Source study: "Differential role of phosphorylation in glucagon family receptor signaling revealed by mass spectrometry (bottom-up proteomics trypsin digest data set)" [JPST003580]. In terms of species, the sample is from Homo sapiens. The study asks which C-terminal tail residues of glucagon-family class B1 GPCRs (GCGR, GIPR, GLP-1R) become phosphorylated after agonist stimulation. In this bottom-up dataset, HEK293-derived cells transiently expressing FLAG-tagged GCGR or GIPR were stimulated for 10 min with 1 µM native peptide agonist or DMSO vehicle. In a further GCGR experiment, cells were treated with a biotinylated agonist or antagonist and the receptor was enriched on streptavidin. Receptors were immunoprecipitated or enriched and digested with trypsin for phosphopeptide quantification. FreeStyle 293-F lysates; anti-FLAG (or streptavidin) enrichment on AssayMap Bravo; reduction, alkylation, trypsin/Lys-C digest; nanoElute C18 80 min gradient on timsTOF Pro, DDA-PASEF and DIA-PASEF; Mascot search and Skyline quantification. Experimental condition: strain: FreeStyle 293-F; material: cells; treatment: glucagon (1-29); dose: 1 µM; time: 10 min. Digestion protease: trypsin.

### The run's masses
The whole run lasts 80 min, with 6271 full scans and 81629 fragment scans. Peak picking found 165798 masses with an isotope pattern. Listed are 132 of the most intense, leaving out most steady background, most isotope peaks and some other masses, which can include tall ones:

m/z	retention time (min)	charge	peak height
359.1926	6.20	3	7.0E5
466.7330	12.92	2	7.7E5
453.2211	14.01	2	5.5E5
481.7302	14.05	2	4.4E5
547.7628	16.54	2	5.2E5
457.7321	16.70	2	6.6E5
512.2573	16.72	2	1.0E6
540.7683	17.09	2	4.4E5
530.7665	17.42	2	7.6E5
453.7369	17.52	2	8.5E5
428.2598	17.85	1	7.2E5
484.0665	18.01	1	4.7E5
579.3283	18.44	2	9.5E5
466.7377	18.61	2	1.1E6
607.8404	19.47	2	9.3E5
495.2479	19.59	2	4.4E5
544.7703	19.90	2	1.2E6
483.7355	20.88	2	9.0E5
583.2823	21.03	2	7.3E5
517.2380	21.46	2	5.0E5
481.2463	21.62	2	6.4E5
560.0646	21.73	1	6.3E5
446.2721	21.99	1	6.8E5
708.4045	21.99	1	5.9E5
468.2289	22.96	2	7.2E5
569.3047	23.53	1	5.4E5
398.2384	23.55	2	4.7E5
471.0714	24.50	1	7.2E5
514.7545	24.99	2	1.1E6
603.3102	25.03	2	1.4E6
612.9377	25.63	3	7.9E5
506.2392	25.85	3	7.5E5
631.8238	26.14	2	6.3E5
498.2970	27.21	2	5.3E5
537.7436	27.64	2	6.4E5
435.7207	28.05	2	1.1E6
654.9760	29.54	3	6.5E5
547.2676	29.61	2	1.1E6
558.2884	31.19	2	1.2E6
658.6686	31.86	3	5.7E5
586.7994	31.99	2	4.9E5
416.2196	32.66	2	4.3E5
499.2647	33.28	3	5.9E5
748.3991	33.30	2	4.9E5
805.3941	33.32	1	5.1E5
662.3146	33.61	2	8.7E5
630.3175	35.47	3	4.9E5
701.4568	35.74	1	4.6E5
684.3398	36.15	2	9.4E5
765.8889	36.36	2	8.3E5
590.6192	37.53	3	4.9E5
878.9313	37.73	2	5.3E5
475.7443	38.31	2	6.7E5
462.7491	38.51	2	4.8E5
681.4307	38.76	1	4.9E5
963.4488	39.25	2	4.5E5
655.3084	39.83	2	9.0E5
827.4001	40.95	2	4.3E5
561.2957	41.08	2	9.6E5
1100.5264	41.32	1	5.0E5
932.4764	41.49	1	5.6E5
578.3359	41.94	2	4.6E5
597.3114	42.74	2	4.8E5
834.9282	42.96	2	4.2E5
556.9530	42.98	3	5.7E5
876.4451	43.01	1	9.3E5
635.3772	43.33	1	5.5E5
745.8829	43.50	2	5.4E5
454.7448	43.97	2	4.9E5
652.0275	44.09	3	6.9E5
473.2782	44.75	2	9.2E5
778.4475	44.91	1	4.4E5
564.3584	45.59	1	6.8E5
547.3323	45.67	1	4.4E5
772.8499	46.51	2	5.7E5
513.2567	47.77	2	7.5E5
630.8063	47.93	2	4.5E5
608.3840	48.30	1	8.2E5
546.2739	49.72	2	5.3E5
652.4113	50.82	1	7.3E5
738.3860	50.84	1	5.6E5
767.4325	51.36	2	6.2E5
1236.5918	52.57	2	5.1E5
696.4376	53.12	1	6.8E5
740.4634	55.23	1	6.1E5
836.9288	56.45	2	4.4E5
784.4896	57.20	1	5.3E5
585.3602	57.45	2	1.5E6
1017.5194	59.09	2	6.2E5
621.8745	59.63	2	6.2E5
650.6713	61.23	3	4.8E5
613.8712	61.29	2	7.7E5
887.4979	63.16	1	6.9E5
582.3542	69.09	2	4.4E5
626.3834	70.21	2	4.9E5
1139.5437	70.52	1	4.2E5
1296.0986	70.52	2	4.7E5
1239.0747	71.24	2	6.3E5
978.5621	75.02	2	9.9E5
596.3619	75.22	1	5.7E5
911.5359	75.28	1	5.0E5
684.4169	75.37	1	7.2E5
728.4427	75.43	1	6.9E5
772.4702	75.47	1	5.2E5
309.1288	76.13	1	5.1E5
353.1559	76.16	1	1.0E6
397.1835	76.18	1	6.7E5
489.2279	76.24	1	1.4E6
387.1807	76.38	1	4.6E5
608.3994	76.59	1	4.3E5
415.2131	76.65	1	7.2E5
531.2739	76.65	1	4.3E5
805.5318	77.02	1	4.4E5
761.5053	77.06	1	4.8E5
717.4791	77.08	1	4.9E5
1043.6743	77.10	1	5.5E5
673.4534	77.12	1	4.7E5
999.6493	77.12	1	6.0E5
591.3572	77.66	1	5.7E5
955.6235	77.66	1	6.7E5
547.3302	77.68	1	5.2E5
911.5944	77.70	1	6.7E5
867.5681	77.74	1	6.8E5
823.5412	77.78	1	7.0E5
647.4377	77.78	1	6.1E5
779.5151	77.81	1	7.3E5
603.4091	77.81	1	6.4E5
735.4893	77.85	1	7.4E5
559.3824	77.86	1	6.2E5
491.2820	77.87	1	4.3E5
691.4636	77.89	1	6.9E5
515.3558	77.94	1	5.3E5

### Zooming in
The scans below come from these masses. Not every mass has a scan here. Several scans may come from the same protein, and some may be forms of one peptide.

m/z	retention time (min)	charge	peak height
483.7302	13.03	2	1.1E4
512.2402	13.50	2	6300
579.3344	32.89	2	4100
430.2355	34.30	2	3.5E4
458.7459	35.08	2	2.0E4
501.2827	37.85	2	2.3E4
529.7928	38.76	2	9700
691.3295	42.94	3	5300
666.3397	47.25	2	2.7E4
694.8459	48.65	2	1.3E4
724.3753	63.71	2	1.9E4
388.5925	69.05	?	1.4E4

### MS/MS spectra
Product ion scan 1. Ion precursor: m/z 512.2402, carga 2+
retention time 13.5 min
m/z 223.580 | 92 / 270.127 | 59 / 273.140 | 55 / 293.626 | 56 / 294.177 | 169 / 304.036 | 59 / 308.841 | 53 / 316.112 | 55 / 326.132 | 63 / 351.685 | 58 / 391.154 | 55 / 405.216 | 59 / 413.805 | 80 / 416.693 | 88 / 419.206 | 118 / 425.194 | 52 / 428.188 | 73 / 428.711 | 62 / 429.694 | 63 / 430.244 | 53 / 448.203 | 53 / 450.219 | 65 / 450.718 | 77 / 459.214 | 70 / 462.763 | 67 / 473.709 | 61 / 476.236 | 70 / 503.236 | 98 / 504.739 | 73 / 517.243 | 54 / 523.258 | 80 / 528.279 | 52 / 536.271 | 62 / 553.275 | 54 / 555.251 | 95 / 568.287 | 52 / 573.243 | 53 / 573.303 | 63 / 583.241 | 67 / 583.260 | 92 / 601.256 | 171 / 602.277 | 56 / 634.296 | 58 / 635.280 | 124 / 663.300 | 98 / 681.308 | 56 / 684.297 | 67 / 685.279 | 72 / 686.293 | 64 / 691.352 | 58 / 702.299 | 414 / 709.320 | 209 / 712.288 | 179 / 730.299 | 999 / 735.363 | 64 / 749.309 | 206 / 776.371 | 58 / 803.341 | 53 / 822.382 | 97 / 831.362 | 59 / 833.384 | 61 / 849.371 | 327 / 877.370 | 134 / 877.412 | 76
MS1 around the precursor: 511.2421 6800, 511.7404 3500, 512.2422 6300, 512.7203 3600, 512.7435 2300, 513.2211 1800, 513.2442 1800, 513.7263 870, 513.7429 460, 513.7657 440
Sequence: [+57.0215]-EREEEFK
Assignment confidence: 60%
Also possible: E[+57.0215]REEEFK (prob. 25%); something else (prob. 15%)
Interpreted peaks (first sequence):
m/z 223.580 | 92 (unknown) / 270.127 | 59 (unknown) / 273.140 | 55 (unknown) / 293.626 | 56 (unknown) / 294.177 | 169 (y2) / 304.036 | 59 (unknown) / 308.841 | 53 (unknown) / 316.112 | 55 (unknown) / 326.132 | 63 (unknown) / 351.685 | 58 (unknown) / 391.154 | 55 (unknown) / 405.216 | 59 (y3-H2O) / 413.805 | 80 (unknown) / 416.693 | 88 (unknown) / 419.206 | 118 (y6++) / 425.194 | 52 (unknown) / 428.188 | 73 (unknown) / 428.711 | 62 (unknown) / 429.694 | 63 (unknown) / 430.244 | 53 (unknown) / 448.203 | 53 (unknown) / 450.219 | 65 (unknown) / 450.718 | 77 (unknown) / 459.214 | 70 (unknown) / 462.763 | 67 (unknown) / 473.709 | 61 (unknown) / 476.236 | 70 (unknown) / 503.236 | 98 (p-H2O++) / 504.739 | 73 (unknown) / 517.243 | 54 (unknown) / 523.258 | 80 (unknown) / 528.279 | 52 (unknown) / 536.271 | 62 (unknown) / 553.275 | 54 (unknown) / 555.251 | 95 (unknown) / 568.287 | 52 (unknown) / 573.243 | 53 (unknown) / 573.303 | 63 (unknown) / 583.241 | 67 (b4-H2O) / 583.260 | 92 (unknown) / 601.256 | 171 (b4) / 602.277 | 56 (unknown) / 634.296 | 58 (unknown) / 635.280 | 124 (unknown) / 663.300 | 98 (y5-H2O) / 681.308 | 56 (y5) / 684.297 | 67 (unknown) / 685.279 | 72 (unknown) / 686.293 | 64 (unknown) / 691.352 | 58 (unknown) / 702.299 | 414 (a5) / 709.320 | 209 (unknown) / 712.288 | 179 (b5-H2O) / 730.299 | 999 (b5) / 735.363 | 64 (unknown) / 749.309 | 206 (unknown) / 776.371 | 58 (unknown) / 803.341 | 53 (unknown) / 822.382 | 97 (unknown) / 831.362 | 59 (unknown) / 833.384 | 61 (unknown) / 849.371 | 327 (a6) / 877.370 | 134 (b6) / 877.412 | 76 (unknown)

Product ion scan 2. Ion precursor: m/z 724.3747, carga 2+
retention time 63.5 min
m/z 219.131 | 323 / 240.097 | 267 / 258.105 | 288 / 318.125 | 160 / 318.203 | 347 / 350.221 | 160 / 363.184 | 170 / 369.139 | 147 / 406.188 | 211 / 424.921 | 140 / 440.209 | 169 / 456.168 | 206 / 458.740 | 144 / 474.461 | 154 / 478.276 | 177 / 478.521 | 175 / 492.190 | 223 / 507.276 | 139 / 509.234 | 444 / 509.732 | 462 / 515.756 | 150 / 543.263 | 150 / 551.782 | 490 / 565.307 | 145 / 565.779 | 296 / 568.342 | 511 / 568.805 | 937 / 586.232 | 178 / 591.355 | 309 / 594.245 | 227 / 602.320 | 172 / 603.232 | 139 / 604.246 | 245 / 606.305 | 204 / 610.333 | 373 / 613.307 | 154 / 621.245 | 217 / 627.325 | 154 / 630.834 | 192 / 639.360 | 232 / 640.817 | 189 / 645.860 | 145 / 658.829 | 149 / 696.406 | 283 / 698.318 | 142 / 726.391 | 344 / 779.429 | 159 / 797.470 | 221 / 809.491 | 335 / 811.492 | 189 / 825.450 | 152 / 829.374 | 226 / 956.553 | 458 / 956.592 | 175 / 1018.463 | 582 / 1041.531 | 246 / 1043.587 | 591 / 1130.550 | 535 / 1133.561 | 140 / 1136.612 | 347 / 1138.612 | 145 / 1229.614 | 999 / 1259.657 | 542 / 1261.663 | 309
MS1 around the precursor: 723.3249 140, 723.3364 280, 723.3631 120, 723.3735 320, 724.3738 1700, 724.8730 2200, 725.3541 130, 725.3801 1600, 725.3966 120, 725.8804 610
Sequence: STSESFIQHIVSL
Assignment confidence: 99%
Interpreted peaks:
m/z 219.131 | 323 (y2) / 240.097 | 267 (unknown) / 258.105 | 288 (b3-H2O) / 318.125 | 160 (unknown) / 318.203 | 347 (y3) / 350.221 | 160 (HIV internal) / 363.184 | 170 (unknown) / 369.139 | 147 (unknown) / 406.188 | 211 (unknown) / 424.921 | 140 (unknown) / 440.209 | 169 (unknown) / 456.168 | 206 (unknown) / 458.740 | 144 (unknown) / 474.461 | 154 (unknown) / 478.276 | 177 (QHIV internal) / 478.521 | 175 (unknown) / 492.190 | 223 (b5) / 507.276 | 139 (unknown) / 509.234 | 444 (b9++) / 509.732 | 462 (b9++ isotope) / 515.756 | 150 (unknown) / 543.263 | 150 (unknown) / 551.782 | 490 (unknown) / 565.307 | 145 (unknown) / 565.779 | 296 (b10++) / 568.342 | 511 (y5) / 568.805 | 937 (unknown) / 586.232 | 178 (unknown) / 591.355 | 309 (unknown) / 594.245 | 227 (unknown) / 602.320 | 172 (unknown) / 603.232 | 139 (unknown) / 604.246 | 245 (unknown) / 606.305 | 204 (b11-H2O++) / 610.333 | 373 (unknown) / 613.307 | 154 (unknown) / 621.245 | 217 (b6-H2O) / 627.325 | 154 (unknown) / 630.834 | 192 (unknown) / 639.360 | 232 (unknown) / 640.817 | 189 (unknown) / 645.860 | 145 (unknown) / 658.829 | 149 (b12++) / 696.406 | 283 (y6) / 698.318 | 142 (unknown) / 726.391 | 344 (unknown) / 779.429 | 159 (unknown) / 797.470 | 221 (unknown) / 809.491 | 335 (y7) / 811.492 | 189 (unknown) / 825.450 | 152 (unknown) / 829.374 | 226 (unknown) / 956.553 | 458 (y8) / 956.592 | 175 (unknown) / 1018.463 | 582 (unknown) / 1041.531 | 246 (unknown) / 1043.587 | 591 (y9) / 1130.550 | 535 (b10) / 1133.561 | 140 (unknown) / 1136.612 | 347 (unknown) / 1138.612 | 145 (unknown) / 1229.614 | 999 (b11) / 1259.657 | 542 (y11) / 1261.663 | 309 (unknown)

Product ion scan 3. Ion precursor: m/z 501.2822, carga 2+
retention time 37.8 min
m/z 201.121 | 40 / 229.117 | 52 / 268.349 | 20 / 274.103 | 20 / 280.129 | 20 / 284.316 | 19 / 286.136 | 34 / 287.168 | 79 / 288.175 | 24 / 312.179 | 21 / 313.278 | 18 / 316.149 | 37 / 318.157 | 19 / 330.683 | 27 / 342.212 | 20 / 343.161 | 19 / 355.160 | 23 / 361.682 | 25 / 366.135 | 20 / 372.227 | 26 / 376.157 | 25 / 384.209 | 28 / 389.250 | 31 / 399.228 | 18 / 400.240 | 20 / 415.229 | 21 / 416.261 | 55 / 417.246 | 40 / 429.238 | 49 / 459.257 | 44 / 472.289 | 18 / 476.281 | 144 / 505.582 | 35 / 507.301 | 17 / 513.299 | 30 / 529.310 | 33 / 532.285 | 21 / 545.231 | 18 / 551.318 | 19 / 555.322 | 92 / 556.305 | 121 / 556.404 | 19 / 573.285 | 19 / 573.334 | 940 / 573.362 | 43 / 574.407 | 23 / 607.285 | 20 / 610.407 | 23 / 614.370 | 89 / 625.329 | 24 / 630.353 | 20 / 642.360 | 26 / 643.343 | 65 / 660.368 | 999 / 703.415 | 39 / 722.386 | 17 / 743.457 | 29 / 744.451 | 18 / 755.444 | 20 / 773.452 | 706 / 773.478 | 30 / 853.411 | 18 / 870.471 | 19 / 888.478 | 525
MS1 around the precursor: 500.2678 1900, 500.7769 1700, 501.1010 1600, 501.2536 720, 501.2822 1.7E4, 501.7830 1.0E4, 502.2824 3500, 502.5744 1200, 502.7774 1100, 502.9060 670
Sequence: IDISPSTLR
Assignment confidence: 99%
Interpreted peaks:
m/z 201.121 | 40 (a2) / 229.117 | 52 (b2) / 268.349 | 20 (unknown) / 274.103 | 20 (unknown) / 280.129 | 20 (unknown) / 284.316 | 19 (unknown) / 286.136 | 34 (unknown) / 287.168 | 79 (y5++) / 288.175 | 24 (unknown) / 312.179 | 21 (unknown) / 313.278 | 18 (unknown) / 316.149 | 37 (DIS internal) / 318.157 | 19 (unknown) / 330.683 | 27 (y6++) / 342.212 | 20 (unknown) / 343.161 | 19 (unknown) / 355.160 | 23 (unknown) / 361.682 | 25 (unknown) / 366.135 | 20 (unknown) / 372.227 | 26 (y3-NH3) / 376.157 | 25 (unknown) / 384.209 | 28 (unknown) / 389.250 | 31 (y3) / 399.228 | 18 (unknown) / 400.240 | 20 (unknown) / 415.229 | 21 (unknown) / 416.261 | 55 (unknown) / 417.246 | 40 (unknown) / 429.238 | 49 (b4) / 459.257 | 44 (y4-NH3) / 472.289 | 18 (unknown) / 476.281 | 144 (y4) / 505.582 | 35 (unknown) / 507.301 | 17 (unknown) / 513.299 | 30 (unknown) / 529.310 | 33 (unknown) / 532.285 | 21 (unknown) / 545.231 | 18 (unknown) / 551.318 | 19 (unknown) / 555.322 | 92 (y5-H2O) / 556.305 | 121 (y5-NH3) / 556.404 | 19 (unknown) / 573.285 | 19 (unknown) / 573.334 | 940 (y5) / 573.362 | 43 (unknown) / 574.407 | 23 (unknown) / 607.285 | 20 (unknown) / 610.407 | 23 (unknown) / 614.370 | 89 (unknown) / 625.329 | 24 (unknown) / 630.353 | 20 (unknown) / 642.360 | 26 (y6-H2O) / 643.343 | 65 (y6-NH3) / 660.368 | 999 (y6) / 703.415 | 39 (unknown) / 722.386 | 17 (unknown) / 743.457 | 29 (unknown) / 744.451 | 18 (unknown) / 755.444 | 20 (y7-H2O) / 773.452 | 706 (y7) / 773.478 | 30 (unknown) / 853.411 | 18 (unknown) / 870.471 | 19 (y8-H2O) / 888.478 | 525 (y8)

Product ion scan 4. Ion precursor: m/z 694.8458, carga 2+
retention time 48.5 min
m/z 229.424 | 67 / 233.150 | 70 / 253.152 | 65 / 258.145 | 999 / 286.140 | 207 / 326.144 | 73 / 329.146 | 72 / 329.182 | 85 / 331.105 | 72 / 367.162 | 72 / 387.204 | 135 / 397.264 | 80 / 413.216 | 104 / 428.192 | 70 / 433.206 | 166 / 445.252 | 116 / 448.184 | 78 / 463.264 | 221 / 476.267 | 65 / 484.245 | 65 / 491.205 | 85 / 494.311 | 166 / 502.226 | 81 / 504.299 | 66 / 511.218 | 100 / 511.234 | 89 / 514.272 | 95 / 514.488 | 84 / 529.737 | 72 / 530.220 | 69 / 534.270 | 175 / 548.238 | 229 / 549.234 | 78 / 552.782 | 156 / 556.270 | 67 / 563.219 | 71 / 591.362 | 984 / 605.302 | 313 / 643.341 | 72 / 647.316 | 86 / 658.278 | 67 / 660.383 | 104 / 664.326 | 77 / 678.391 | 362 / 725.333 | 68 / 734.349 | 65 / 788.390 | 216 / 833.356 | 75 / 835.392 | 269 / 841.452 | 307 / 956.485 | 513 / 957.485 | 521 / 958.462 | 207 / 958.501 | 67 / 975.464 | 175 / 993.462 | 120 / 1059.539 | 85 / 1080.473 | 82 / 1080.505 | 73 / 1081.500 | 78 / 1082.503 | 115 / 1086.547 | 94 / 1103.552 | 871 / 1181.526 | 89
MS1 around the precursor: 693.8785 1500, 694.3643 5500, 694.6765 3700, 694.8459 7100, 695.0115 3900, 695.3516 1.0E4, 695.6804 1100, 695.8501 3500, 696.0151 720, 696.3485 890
Sequence: [+57.0215]-DLFDYSPPLHK
Assignment confidence: 65%
Also possible: something else (prob. 35%)
Interpreted peaks:
m/z 229.424 | 67 (unknown) / 233.150 | 70 (unknown) / 253.152 | 65 (unknown) / 258.145 | 999 (a2) / 286.140 | 207 (b2) / 326.144 | 73 (unknown) / 329.146 | 72 (unknown) / 329.182 | 85 (unknown) / 331.105 | 72 (unknown) / 367.162 | 72 (unknown) / 387.204 | 135 (unknown) / 397.264 | 80 (unknown) / 413.216 | 104 (unknown) / 428.192 | 70 (unknown) / 433.206 | 166 (b3) / 445.252 | 116 (unknown) / 448.184 | 78 (unknown) / 463.264 | 221 (unknown) / 476.267 | 65 (unknown) / 484.245 | 65 (unknown) / 491.205 | 85 (unknown) / 494.311 | 166 (y4) / 502.226 | 81 (unknown) / 504.299 | 66 (unknown) / 511.218 | 100 (unknown) / 511.234 | 89 (unknown) / 514.272 | 95 (unknown) / 514.488 | 84 (unknown) / 529.737 | 72 (unknown) / 530.220 | 69 (b4-H2O) / 534.270 | 175 (unknown) / 548.238 | 229 (b4) / 549.234 | 78 (unknown) / 552.782 | 156 (unknown) / 556.270 | 67 (unknown) / 563.219 | 71 (unknown) / 591.362 | 984 (y5) / 605.302 | 313 (unknown) / 643.341 | 72 (unknown) / 647.316 | 86 (unknown) / 658.278 | 67 (unknown) / 660.383 | 104 (y6-H2O) / 664.326 | 77 (unknown) / 678.391 | 362 (y6) / 725.333 | 68 (unknown) / 734.349 | 65 (unknown) / 788.390 | 216 (unknown) / 833.356 | 75 (unknown) / 835.392 | 269 (unknown) / 841.452 | 307 (y7) / 956.485 | 513 (y8) / 957.485 | 521 (y8 isotope) / 958.462 | 207 (unknown) / 958.501 | 67 (unknown) / 975.464 | 175 (unknown) / 993.462 | 120 (unknown) / 1059.539 | 85 (unknown) / 1080.473 | 82 (unknown) / 1080.505 | 73 (unknown) / 1081.500 | 78 (unknown) / 1082.503 | 115 (unknown) / 1086.547 | 94 (y9-NH3) / 1103.552 | 871 (y9) / 1181.526 | 89 (unknown)

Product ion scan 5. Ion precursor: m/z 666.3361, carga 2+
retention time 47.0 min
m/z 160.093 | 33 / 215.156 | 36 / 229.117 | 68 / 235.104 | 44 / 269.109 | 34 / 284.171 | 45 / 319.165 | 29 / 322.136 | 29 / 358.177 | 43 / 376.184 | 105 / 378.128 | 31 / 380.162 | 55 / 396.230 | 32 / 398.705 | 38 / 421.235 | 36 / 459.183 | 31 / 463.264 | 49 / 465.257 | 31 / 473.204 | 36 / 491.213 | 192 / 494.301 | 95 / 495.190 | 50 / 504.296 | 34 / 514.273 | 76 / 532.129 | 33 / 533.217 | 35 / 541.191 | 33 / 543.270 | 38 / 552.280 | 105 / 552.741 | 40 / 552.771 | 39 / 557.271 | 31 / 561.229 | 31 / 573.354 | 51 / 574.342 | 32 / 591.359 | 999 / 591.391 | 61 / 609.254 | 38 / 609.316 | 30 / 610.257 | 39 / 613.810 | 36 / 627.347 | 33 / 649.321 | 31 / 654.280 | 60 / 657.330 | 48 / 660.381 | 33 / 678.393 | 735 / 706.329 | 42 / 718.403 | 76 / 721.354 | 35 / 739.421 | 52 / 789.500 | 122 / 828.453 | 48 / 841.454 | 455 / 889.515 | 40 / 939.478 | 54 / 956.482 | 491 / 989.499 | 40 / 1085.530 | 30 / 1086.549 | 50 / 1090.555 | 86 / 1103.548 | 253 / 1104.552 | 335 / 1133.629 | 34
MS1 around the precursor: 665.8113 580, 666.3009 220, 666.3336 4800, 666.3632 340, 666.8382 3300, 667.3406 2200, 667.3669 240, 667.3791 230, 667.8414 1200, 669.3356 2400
Sequence: DLFDYSPPLHK
Assignment confidence: 99%
Interpreted peaks:
m/z 160.093 | 33 (unknown) / 215.156 | 36 (unknown) / 229.117 | 68 (b2) / 235.104 | 44 (unknown) / 269.109 | 34 (unknown) / 284.171 | 45 (y2) / 319.165 | 29 (unknown) / 322.136 | 29 (unknown) / 358.177 | 43 (b3-H2O) / 376.184 | 105 (b3) / 378.128 | 31 (unknown) / 380.162 | 55 (unknown) / 396.230 | 32 (unknown) / 398.705 | 38 (unknown) / 421.235 | 36 (y7++) / 459.183 | 31 (unknown) / 463.264 | 49 (unknown) / 465.257 | 31 (unknown) / 473.204 | 36 (b4-H2O) / 491.213 | 192 (b4) / 494.301 | 95 (y4) / 495.190 | 50 (unknown) / 504.296 | 34 (unknown) / 514.273 | 76 (unknown) / 532.129 | 33 (unknown) / 533.217 | 35 (unknown) / 541.191 | 33 (unknown) / 543.270 | 38 (y9-H2O++) / 552.280 | 105 (y9++) / 552.741 | 40 (unknown) / 552.771 | 39 (unknown) / 557.271 | 31 (unknown) / 561.229 | 31 (unknown) / 573.354 | 51 (unknown) / 574.342 | 32 (y5-NH3) / 591.359 | 999 (y5) / 591.391 | 61 (unknown) / 609.254 | 38 (unknown) / 609.316 | 30 (unknown) / 610.257 | 39 (unknown) / 613.810 | 36 (unknown) / 627.347 | 33 (unknown) / 649.321 | 31 (unknown) / 654.280 | 60 (b5) / 657.330 | 48 (p-H2O++) / 660.381 | 33 (y6-H2O) / 678.393 | 735 (y6) / 706.329 | 42 (unknown) / 718.403 | 76 (unknown) / 721.354 | 35 (unknown) / 739.421 | 52 (unknown) / 789.500 | 122 (unknown) / 828.453 | 48 (unknown) / 841.454 | 455 (y7) / 889.515 | 40 (unknown) / 939.478 | 54 (unknown) / 956.482 | 491 (y8) / 989.499 | 40 (unknown) / 1085.530 | 30 (y9-H2O) / 1086.549 | 50 (unknown) / 1090.555 | 86 (unknown) / 1103.548 | 253 (y9) / 1104.552 | 335 (y9 isotope) / 1133.629 | 34 (unknown)

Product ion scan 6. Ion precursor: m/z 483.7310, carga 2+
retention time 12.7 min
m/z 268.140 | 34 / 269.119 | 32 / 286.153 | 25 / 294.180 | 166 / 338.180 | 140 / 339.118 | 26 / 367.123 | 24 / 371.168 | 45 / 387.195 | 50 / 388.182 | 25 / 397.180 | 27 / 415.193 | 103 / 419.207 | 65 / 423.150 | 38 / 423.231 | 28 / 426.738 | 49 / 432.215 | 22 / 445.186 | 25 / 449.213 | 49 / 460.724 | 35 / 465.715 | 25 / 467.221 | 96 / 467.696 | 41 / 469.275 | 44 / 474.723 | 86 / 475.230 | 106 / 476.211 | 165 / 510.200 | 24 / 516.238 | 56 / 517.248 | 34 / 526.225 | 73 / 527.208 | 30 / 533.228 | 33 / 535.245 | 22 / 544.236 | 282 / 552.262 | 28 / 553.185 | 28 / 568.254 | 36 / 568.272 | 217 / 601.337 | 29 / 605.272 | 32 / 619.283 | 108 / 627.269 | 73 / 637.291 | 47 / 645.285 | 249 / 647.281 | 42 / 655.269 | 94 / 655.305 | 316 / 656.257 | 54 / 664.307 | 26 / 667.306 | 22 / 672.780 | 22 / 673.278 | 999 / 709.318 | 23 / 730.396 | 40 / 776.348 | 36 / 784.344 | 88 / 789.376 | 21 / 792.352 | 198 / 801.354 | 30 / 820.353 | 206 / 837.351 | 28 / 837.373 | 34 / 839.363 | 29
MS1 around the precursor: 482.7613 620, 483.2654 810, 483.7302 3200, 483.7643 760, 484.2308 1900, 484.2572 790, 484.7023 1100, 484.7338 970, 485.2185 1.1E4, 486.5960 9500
Sequence: EREEEFK
Assignment confidence: 98%
Interpreted peaks:
m/z 268.140 | 34 (b2-H2O) / 269.119 | 32 (b2-NH3) / 286.153 | 25 (b2) / 294.180 | 166 (y2) / 338.180 | 140 (unknown) / 339.118 | 26 (unknown) / 367.123 | 24 (unknown) / 371.168 | 45 (unknown) / 387.195 | 50 (a3) / 388.182 | 25 (unknown) / 397.180 | 27 (b3-H2O) / 415.193 | 103 (b3) / 419.207 | 65 (y6++) / 423.150 | 38 (unknown) / 423.231 | 28 (unknown) / 426.738 | 49 (unknown) / 432.215 | 22 (unknown) / 445.186 | 25 (unknown) / 449.213 | 49 (unknown) / 460.724 | 35 (unknown) / 465.715 | 25 (unknown) / 467.221 | 96 (unknown) / 467.696 | 41 (unknown) / 469.275 | 44 (unknown) / 474.723 | 86 (p-H2O++) / 475.230 | 106 (unknown) / 476.211 | 165 (unknown) / 510.200 | 24 (unknown) / 516.238 | 56 (a4) / 517.248 | 34 (unknown) / 526.225 | 73 (b4-H2O) / 527.208 | 30 (b4-NH3) / 533.228 | 33 (unknown) / 535.245 | 22 (y4-NH3) / 544.236 | 282 (b4) / 552.262 | 28 (y4) / 553.185 | 28 (unknown) / 568.254 | 36 (unknown) / 568.272 | 217 (unknown) / 601.337 | 29 (unknown) / 605.272 | 32 (unknown) / 619.283 | 108 (unknown) / 627.269 | 73 (unknown) / 637.291 | 47 (unknown) / 645.285 | 249 (a5) / 647.281 | 42 (unknown) / 655.269 | 94 (b5-H2O) / 655.305 | 316 (unknown) / 656.257 | 54 (b5-NH3) / 664.307 | 26 (unknown) / 667.306 | 22 (unknown) / 672.780 | 22 (unknown) / 673.278 | 999 (b5) / 709.318 | 23 (unknown) / 730.396 | 40 (unknown) / 776.348 | 36 (unknown) / 784.344 | 88 (unknown) / 789.376 | 21 (unknown) / 792.352 | 198 (a6) / 801.354 | 30 (unknown) / 820.353 | 206 (b6) / 837.351 | 28 (unknown) / 837.373 | 34 (unknown) / 839.363 | 29 (unknown)

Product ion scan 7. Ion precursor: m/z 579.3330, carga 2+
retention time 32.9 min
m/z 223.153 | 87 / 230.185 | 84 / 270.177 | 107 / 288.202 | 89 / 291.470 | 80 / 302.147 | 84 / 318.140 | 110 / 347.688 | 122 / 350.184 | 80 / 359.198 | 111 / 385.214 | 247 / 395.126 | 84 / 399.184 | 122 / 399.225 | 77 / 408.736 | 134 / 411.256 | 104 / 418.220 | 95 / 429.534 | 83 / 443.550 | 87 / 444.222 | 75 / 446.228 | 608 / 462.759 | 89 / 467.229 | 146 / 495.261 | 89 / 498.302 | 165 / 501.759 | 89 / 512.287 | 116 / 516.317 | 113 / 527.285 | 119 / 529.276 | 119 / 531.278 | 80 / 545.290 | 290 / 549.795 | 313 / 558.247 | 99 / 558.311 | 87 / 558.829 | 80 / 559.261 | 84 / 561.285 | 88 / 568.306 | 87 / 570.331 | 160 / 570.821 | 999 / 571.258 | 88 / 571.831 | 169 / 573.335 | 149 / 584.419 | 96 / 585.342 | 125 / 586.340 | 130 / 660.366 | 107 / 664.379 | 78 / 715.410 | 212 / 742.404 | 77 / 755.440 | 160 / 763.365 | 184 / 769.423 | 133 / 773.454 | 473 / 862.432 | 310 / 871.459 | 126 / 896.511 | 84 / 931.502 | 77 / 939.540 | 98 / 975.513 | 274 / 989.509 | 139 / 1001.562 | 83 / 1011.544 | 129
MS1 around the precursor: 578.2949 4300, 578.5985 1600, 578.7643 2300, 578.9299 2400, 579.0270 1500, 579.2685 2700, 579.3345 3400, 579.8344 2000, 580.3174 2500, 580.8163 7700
Compared with scan 3, the neutral mass is about 156.10 Da heavier. Shared peaks include that scan's y5, y6 and y7. Shifted by that mass: that scan's b2 to 385.214 (b3 here), b4 to 585.342 (b5 here).
Sequence: RIDISPSTLR
Assignment confidence: 99%
Interpreted peaks:
m/z 223.153 | 87 (unknown) / 230.185 | 84 (unknown) / 270.177 | 107 (unknown) / 288.202 | 89 (y2) / 291.470 | 80 (unknown) / 302.147 | 84 (unknown) / 318.140 | 110 (unknown) / 347.688 | 122 (unknown) / 350.184 | 80 (unknown) / 359.198 | 111 (unknown) / 385.214 | 247 (b3) / 395.126 | 84 (unknown) / 399.184 | 122 (unknown) / 399.225 | 77 (PSTL internal) / 408.736 | 134 (unknown) / 411.256 | 104 (unknown) / 418.220 | 95 (unknown) / 429.534 | 83 (unknown) / 443.550 | 87 (unknown) / 444.222 | 75 (unknown) / 446.228 | 608 (unknown) / 462.759 | 89 (unknown) / 467.229 | 146 (unknown) / 495.261 | 89 (unknown) / 498.302 | 165 (b4) / 501.759 | 89 (unknown) / 512.287 | 116 (unknown) / 516.317 | 113 (unknown) / 527.285 | 119 (unknown) / 529.276 | 119 (unknown) / 531.278 | 80 (unknown) / 545.290 | 290 (unknown) / 549.795 | 313 (unknown) / 558.247 | 99 (unknown) / 558.311 | 87 (unknown) / 558.829 | 80 (unknown) / 559.261 | 84 (unknown) / 561.285 | 88 (unknown) / 568.306 | 87 (b5-NH3) / 570.331 | 160 (p-H2O++) / 570.821 | 999 (p-NH3++) / 571.258 | 88 (unknown) / 571.831 | 169 (unknown) / 573.335 | 149 (y5) / 584.419 | 96 (unknown) / 585.342 | 125 (b5) / 586.340 | 130 (unknown) / 660.366 | 107 (y6) / 664.379 | 78 (b6-H2O) / 715.410 | 212 (unknown) / 742.404 | 77 (unknown) / 755.440 | 160 (y7-H2O) / 763.365 | 184 (unknown) / 769.423 | 133 (b7) / 773.454 | 473 (y7) / 862.432 | 310 (unknown) / 871.459 | 126 (y8-NH3) / 896.511 | 84 (unknown) / 931.502 | 77 (unknown) / 939.540 | 98 (unknown) / 975.513 | 274 (unknown) / 989.509 | 139 (unknown) / 1001.562 | 83 (y9) / 1011.544 | 129 (unknown)

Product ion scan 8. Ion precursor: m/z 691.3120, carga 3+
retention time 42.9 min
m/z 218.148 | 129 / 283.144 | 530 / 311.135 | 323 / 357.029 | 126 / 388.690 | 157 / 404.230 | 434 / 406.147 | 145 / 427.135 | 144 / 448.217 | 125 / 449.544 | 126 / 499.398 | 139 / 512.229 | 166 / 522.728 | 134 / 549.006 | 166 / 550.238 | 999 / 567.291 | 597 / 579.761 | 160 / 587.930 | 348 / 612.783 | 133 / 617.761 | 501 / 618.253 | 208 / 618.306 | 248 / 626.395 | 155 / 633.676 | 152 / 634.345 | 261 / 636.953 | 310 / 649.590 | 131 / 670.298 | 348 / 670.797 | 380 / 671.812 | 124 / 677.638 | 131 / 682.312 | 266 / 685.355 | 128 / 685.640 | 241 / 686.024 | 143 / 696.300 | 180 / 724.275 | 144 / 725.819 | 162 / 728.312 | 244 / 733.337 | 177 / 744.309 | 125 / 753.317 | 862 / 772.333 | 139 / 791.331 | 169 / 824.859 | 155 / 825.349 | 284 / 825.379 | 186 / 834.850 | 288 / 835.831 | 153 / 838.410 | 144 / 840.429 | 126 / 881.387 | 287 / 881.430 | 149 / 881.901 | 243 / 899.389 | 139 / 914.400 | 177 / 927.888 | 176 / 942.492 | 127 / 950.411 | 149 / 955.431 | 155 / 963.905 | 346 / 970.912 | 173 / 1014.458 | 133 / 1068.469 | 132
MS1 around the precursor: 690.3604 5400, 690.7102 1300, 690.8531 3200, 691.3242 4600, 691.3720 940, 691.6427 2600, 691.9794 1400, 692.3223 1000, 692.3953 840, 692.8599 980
Sequence: YFLH[+57.0215]DDRDDGVDYWAK
Assignment confidence: 65%
Also possible: YFLHD[+57.0215]DRDDGVDYWAK (prob. 5%); [+57.0215]-YFLHDDRDDGVDYWAK (prob. 5%); something else (prob. 25%)
Interpreted peaks (first sequence):
m/z 218.148 | 129 (y2) / 283.144 | 530 (a2) / 311.135 | 323 (b2) / 357.029 | 126 (unknown) / 388.690 | 157 (unknown) / 404.230 | 434 (y3) / 406.147 | 145 (unknown) / 427.135 | 144 (unknown) / 448.217 | 125 (unknown) / 449.544 | 126 (unknown) / 499.398 | 139 (unknown) / 512.229 | 166 (unknown) / 522.728 | 134 (unknown) / 549.006 | 166 (unknown) / 550.238 | 999 (y13+++) / 567.291 | 597 (y4) / 579.761 | 160 (unknown) / 587.930 | 348 (y14+++) / 612.783 | 133 (y10++) / 617.761 | 501 (b9++) / 618.253 | 208 (unknown) / 618.306 | 248 (b4) / 626.395 | 155 (unknown) / 633.676 | 152 (unknown) / 634.345 | 261 (unknown) / 636.953 | 310 (y15+++) / 649.590 | 131 (unknown) / 670.298 | 348 (y11++) / 670.797 | 380 (y11++ isotope) / 671.812 | 124 (unknown) / 677.638 | 131 (unknown) / 682.312 | 266 (y5) / 685.355 | 128 (unknown) / 685.640 | 241 (p-NH3+++) / 686.024 | 143 (unknown) / 696.300 | 180 (unknown) / 724.275 | 144 (unknown) / 725.819 | 162 (unknown) / 728.312 | 244 (unknown) / 733.337 | 177 (b5) / 744.309 | 125 (b12-H2O++) / 753.317 | 862 (b12++) / 772.333 | 139 (unknown) / 791.331 | 169 (unknown) / 824.859 | 155 (y13++) / 825.349 | 284 (unknown) / 825.379 | 186 (unknown) / 834.850 | 288 (b13++) / 835.831 | 153 (unknown) / 838.410 | 144 (y7) / 840.429 | 126 (unknown) / 881.387 | 287 (y14++) / 881.430 | 149 (unknown) / 881.901 | 243 (unknown) / 899.389 | 139 (unknown) / 914.400 | 177 (unknown) / 927.888 | 176 (b14++) / 942.492 | 127 (unknown) / 950.411 | 149 (unknown) / 955.431 | 155 (unknown) / 963.905 | 346 (unknown) / 970.912 | 173 (unknown) / 1014.458 | 133 (unknown) / 1068.469 | 132 (y9)

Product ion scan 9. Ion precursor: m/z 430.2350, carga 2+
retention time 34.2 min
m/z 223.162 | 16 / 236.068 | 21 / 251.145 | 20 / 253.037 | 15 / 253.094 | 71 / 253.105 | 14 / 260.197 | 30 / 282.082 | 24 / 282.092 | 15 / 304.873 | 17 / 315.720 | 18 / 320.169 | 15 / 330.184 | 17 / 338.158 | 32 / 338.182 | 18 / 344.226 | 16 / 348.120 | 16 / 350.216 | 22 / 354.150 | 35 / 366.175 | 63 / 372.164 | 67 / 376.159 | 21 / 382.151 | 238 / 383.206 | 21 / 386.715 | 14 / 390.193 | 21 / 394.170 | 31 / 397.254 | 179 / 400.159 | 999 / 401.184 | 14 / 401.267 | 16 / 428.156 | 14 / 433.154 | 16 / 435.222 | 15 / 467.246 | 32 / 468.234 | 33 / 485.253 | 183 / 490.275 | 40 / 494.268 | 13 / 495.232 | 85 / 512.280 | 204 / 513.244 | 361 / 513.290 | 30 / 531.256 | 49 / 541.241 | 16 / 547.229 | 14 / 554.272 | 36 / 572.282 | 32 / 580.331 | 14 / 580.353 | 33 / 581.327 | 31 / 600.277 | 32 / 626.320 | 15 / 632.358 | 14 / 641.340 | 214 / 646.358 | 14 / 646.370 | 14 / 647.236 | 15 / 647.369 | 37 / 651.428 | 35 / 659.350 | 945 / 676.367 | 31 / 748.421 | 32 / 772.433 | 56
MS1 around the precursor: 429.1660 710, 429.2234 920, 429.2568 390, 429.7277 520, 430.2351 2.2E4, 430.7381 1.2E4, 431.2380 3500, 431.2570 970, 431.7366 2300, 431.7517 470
Sequence: SIFDHIK
Assignment confidence: 98%
Interpreted peaks:
m/z 223.162 | 16 (unknown) / 236.068 | 21 (unknown) / 251.145 | 20 (unknown) / 253.037 | 15 (unknown) / 253.094 | 71 (unknown) / 253.105 | 14 (unknown) / 260.197 | 30 (y2) / 282.082 | 24 (unknown) / 282.092 | 15 (unknown) / 304.873 | 17 (unknown) / 315.720 | 18 (unknown) / 320.169 | 15 (unknown) / 330.184 | 17 (unknown) / 338.158 | 32 (unknown) / 338.182 | 18 (unknown) / 344.226 | 16 (unknown) / 348.120 | 16 (unknown) / 350.216 | 22 (unknown) / 354.150 | 35 (unknown) / 366.175 | 63 (DHI internal) / 372.164 | 67 (unknown) / 376.159 | 21 (unknown) / 382.151 | 238 (unknown) / 383.206 | 21 (unknown) / 386.715 | 14 (unknown) / 390.193 | 21 (unknown) / 394.170 | 31 (unknown) / 397.254 | 179 (y3) / 400.159 | 999 (FDH internal) / 401.184 | 14 (unknown) / 401.267 | 16 (unknown) / 428.156 | 14 (unknown) / 433.154 | 16 (unknown) / 435.222 | 15 (unknown) / 467.246 | 32 (unknown) / 468.234 | 33 (unknown) / 485.253 | 183 (unknown) / 490.275 | 40 (unknown) / 494.268 | 13 (y4-H2O) / 495.232 | 85 (unknown) / 512.280 | 204 (y4) / 513.244 | 361 (IFDH internal) / 513.290 | 30 (unknown) / 531.256 | 49 (unknown) / 541.241 | 16 (unknown) / 547.229 | 14 (unknown) / 554.272 | 36 (unknown) / 572.282 | 32 (a5) / 580.331 | 14 (unknown) / 580.353 | 33 (unknown) / 581.327 | 31 (unknown) / 600.277 | 32 (b5) / 626.320 | 15 (unknown) / 632.358 | 14 (unknown) / 641.340 | 214 (y5-H2O) / 646.358 | 14 (unknown) / 646.370 | 14 (unknown) / 647.236 | 15 (unknown) / 647.369 | 37 (unknown) / 651.428 | 35 (unknown) / 659.350 | 945 (y5) / 676.367 | 31 (unknown) / 748.421 | 32 (unknown) / 772.433 | 56 (y6)

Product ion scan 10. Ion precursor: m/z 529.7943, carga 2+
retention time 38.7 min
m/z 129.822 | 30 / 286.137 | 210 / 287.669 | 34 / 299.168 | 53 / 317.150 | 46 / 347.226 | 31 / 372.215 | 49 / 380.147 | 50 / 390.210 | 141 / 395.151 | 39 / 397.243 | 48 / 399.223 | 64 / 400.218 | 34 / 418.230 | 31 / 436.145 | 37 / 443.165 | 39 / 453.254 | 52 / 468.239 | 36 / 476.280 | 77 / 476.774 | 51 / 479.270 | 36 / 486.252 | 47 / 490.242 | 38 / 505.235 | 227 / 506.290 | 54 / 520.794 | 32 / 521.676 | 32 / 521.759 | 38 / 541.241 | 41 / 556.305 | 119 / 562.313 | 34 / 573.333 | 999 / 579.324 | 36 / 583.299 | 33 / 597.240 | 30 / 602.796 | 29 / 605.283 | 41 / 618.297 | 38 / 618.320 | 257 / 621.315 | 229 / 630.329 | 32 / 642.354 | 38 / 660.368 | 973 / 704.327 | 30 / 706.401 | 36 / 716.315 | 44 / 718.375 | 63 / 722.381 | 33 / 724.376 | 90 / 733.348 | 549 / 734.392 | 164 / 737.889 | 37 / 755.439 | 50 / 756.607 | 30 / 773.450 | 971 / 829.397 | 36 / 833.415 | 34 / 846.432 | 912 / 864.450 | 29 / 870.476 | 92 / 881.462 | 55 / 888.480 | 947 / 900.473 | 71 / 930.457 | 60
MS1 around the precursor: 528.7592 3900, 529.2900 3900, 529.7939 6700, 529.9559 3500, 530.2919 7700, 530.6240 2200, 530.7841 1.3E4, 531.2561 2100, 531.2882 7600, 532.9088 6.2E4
Against scan 3, this peptide measures about 57.02 Da heavier. Shared peaks include scan 3's y4, y5, y6, y7 and y8. Moved by the same mass: scan 3's b2 to 286.137, b4 to 486.252.
Sequence: [+57.0215]-IDISPSTLR
Assignment confidence: 85%
Also possible: something else (prob. 15%)
Interpreted peaks:
m/z 129.822 | 30 (unknown) / 286.137 | 210 (b2) / 287.669 | 34 (unknown) / 299.168 | 53 (unknown) / 317.150 | 46 (unknown) / 347.226 | 31 (unknown) / 372.215 | 49 (unknown) / 380.147 | 50 (unknown) / 390.210 | 141 (unknown) / 395.151 | 39 (unknown) / 397.243 | 48 (unknown) / 399.223 | 64 (b3) / 400.218 | 34 (unknown) / 418.230 | 31 (unknown) / 436.145 | 37 (unknown) / 443.165 | 39 (unknown) / 453.254 | 52 (unknown) / 468.239 | 36 (b4-H2O) / 476.280 | 77 (y4) / 476.774 | 51 (unknown) / 479.270 | 36 (unknown) / 486.252 | 47 (b4) / 490.242 | 38 (unknown) / 505.235 | 227 (unknown) / 506.290 | 54 (unknown) / 520.794 | 32 (p-H2O++) / 521.676 | 32 (unknown) / 521.759 | 38 (unknown) / 541.241 | 41 (unknown) / 556.305 | 119 (y5-NH3) / 562.313 | 34 (unknown) / 573.333 | 999 (y5) / 579.324 | 36 (unknown) / 583.299 | 33 (b5) / 597.240 | 30 (unknown) / 602.796 | 29 (unknown) / 605.283 | 41 (unknown) / 618.297 | 38 (unknown) / 618.320 | 257 (unknown) / 621.315 | 229 (unknown) / 630.329 | 32 (unknown) / 642.354 | 38 (y6-H2O) / 660.368 | 973 (y6) / 704.327 | 30 (unknown) / 706.401 | 36 (unknown) / 716.315 | 44 (unknown) / 718.375 | 63 (unknown) / 722.381 | 33 (unknown) / 724.376 | 90 (unknown) / 733.348 | 549 (unknown) / 734.392 | 164 (unknown) / 737.889 | 37 (unknown) / 755.439 | 50 (y7-H2O) / 756.607 | 30 (unknown) / 773.450 | 971 (y7) / 829.397 | 36 (unknown) / 833.415 | 34 (unknown) / 846.432 | 912 (unknown) / 864.450 | 29 (unknown) / 870.476 | 92 (y8-H2O) / 881.462 | 55 (unknown) / 888.480 | 947 (y8) / 900.473 | 71 (unknown) / 930.457 | 60 (unknown)

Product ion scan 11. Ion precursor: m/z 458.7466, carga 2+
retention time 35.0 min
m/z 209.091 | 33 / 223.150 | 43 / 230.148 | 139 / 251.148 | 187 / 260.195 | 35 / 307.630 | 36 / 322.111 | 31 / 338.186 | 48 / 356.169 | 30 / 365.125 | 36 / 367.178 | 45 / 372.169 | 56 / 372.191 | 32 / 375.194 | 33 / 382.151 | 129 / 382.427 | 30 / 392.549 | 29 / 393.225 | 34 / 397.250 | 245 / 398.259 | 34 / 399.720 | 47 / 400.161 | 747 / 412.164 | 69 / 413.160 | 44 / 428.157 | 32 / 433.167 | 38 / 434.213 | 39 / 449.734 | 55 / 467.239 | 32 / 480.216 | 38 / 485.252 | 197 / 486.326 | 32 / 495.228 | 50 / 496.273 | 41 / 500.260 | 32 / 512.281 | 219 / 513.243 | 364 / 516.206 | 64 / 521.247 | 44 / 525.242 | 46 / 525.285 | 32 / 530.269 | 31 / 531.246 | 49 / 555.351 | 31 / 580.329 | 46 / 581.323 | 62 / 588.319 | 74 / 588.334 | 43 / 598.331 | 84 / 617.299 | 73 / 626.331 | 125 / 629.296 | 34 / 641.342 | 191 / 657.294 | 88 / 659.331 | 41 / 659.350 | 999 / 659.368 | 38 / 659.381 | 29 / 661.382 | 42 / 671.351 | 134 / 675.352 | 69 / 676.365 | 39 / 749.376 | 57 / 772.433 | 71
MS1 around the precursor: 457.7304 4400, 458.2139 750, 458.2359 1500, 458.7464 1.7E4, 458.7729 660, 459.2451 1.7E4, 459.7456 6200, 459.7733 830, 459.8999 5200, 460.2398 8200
Relative to scan 9, this peptide measures about 57.02 Da heavier. Recurring here: that scan's y2, y3, y4, y5 and y6. Moved by the same mass: scan 9's b5 to 657.294.
Sequence: [+57.0215]-SIFDHIK
Assignment confidence: 85%
Also possible: something else (prob. 15%)
Interpreted peaks:
m/z 209.091 | 33 (unknown) / 223.150 | 43 (unknown) / 230.148 | 139 (a2) / 251.148 | 187 (unknown) / 260.195 | 35 (y2) / 307.630 | 36 (unknown) / 322.111 | 31 (unknown) / 338.186 | 48 (unknown) / 356.169 | 30 (unknown) / 365.125 | 36 (unknown) / 367.178 | 45 (unknown) / 372.169 | 56 (unknown) / 372.191 | 32 (unknown) / 375.194 | 33 (unknown) / 382.151 | 129 (unknown) / 382.427 | 30 (unknown) / 392.549 | 29 (unknown) / 393.225 | 34 (unknown) / 397.250 | 245 (y3) / 398.259 | 34 (unknown) / 399.720 | 47 (unknown) / 400.161 | 747 (FDH internal) / 412.164 | 69 (unknown) / 413.160 | 44 (unknown) / 428.157 | 32 (unknown) / 433.167 | 38 (unknown) / 434.213 | 39 (unknown) / 449.734 | 55 (p-H2O++) / 467.239 | 32 (unknown) / 480.216 | 38 (unknown) / 485.252 | 197 (unknown) / 486.326 | 32 (unknown) / 495.228 | 50 (unknown) / 496.273 | 41 (unknown) / 500.260 | 32 (unknown) / 512.281 | 219 (y4) / 513.243 | 364 (IFDH internal) / 516.206 | 64 (unknown) / 521.247 | 44 (unknown) / 525.242 | 46 (unknown) / 525.285 | 32 (unknown) / 530.269 | 31 (unknown) / 531.246 | 49 (unknown) / 555.351 | 31 (unknown) / 580.329 | 46 (unknown) / 581.323 | 62 (unknown) / 588.319 | 74 (unknown) / 588.334 | 43 (unknown) / 598.331 | 84 (unknown) / 617.299 | 73 (unknown) / 626.331 | 125 (unknown) / 629.296 | 34 (a5) / 641.342 | 191 (y5-H2O) / 657.294 | 88 (b5) / 659.331 | 41 (unknown) / 659.350 | 999 (y5) / 659.368 | 38 (unknown) / 659.381 | 29 (unknown) / 661.382 | 42 (unknown) / 671.351 | 134 (unknown) / 675.352 | 69 (unknown) / 676.365 | 39 (unknown) / 749.376 | 57 (unknown) / 772.433 | 71 (y6)

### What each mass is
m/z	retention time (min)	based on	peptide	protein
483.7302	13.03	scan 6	EREEEFK	BCLAF1
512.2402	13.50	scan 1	[+57.0215]-EREEEFK (site uncertain)	BCLAF1
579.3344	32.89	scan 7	RIDISPSTLR	BCLAF1
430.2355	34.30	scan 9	SIFDHIK	BCLAF1
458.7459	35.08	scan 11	[+57.0215]-SIFDHIK	BCLAF1
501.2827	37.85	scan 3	IDISPSTLR	BCLAF1
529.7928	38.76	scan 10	[+57.0215]-IDISPSTLR	BCLAF1
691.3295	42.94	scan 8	YFLH[+57.0215]DDRDDGVDYWAK (uncertain)	BCLAF1, if the peptide is right
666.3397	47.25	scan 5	DLFDYSPPLHK	BCLAF1
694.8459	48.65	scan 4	[+57.0215]-DLFDYSPPLHK (uncertain)	BCLAF1, if the peptide is right
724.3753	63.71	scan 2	STSESFIQHIVSL	BCLAF1
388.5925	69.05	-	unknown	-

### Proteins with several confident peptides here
- Scans 1, 2, 3, 5, 6, 7, 9, 10 and 11: 6 peptides of Bcl-2-associated transcription factor 1 (BCLAF1, Q9NYF8). These scans cover residues 507-517, 587-593, 600-612, 654-663 and 772-778 of its 920 residues. Scans 4 and 8 may belong here too.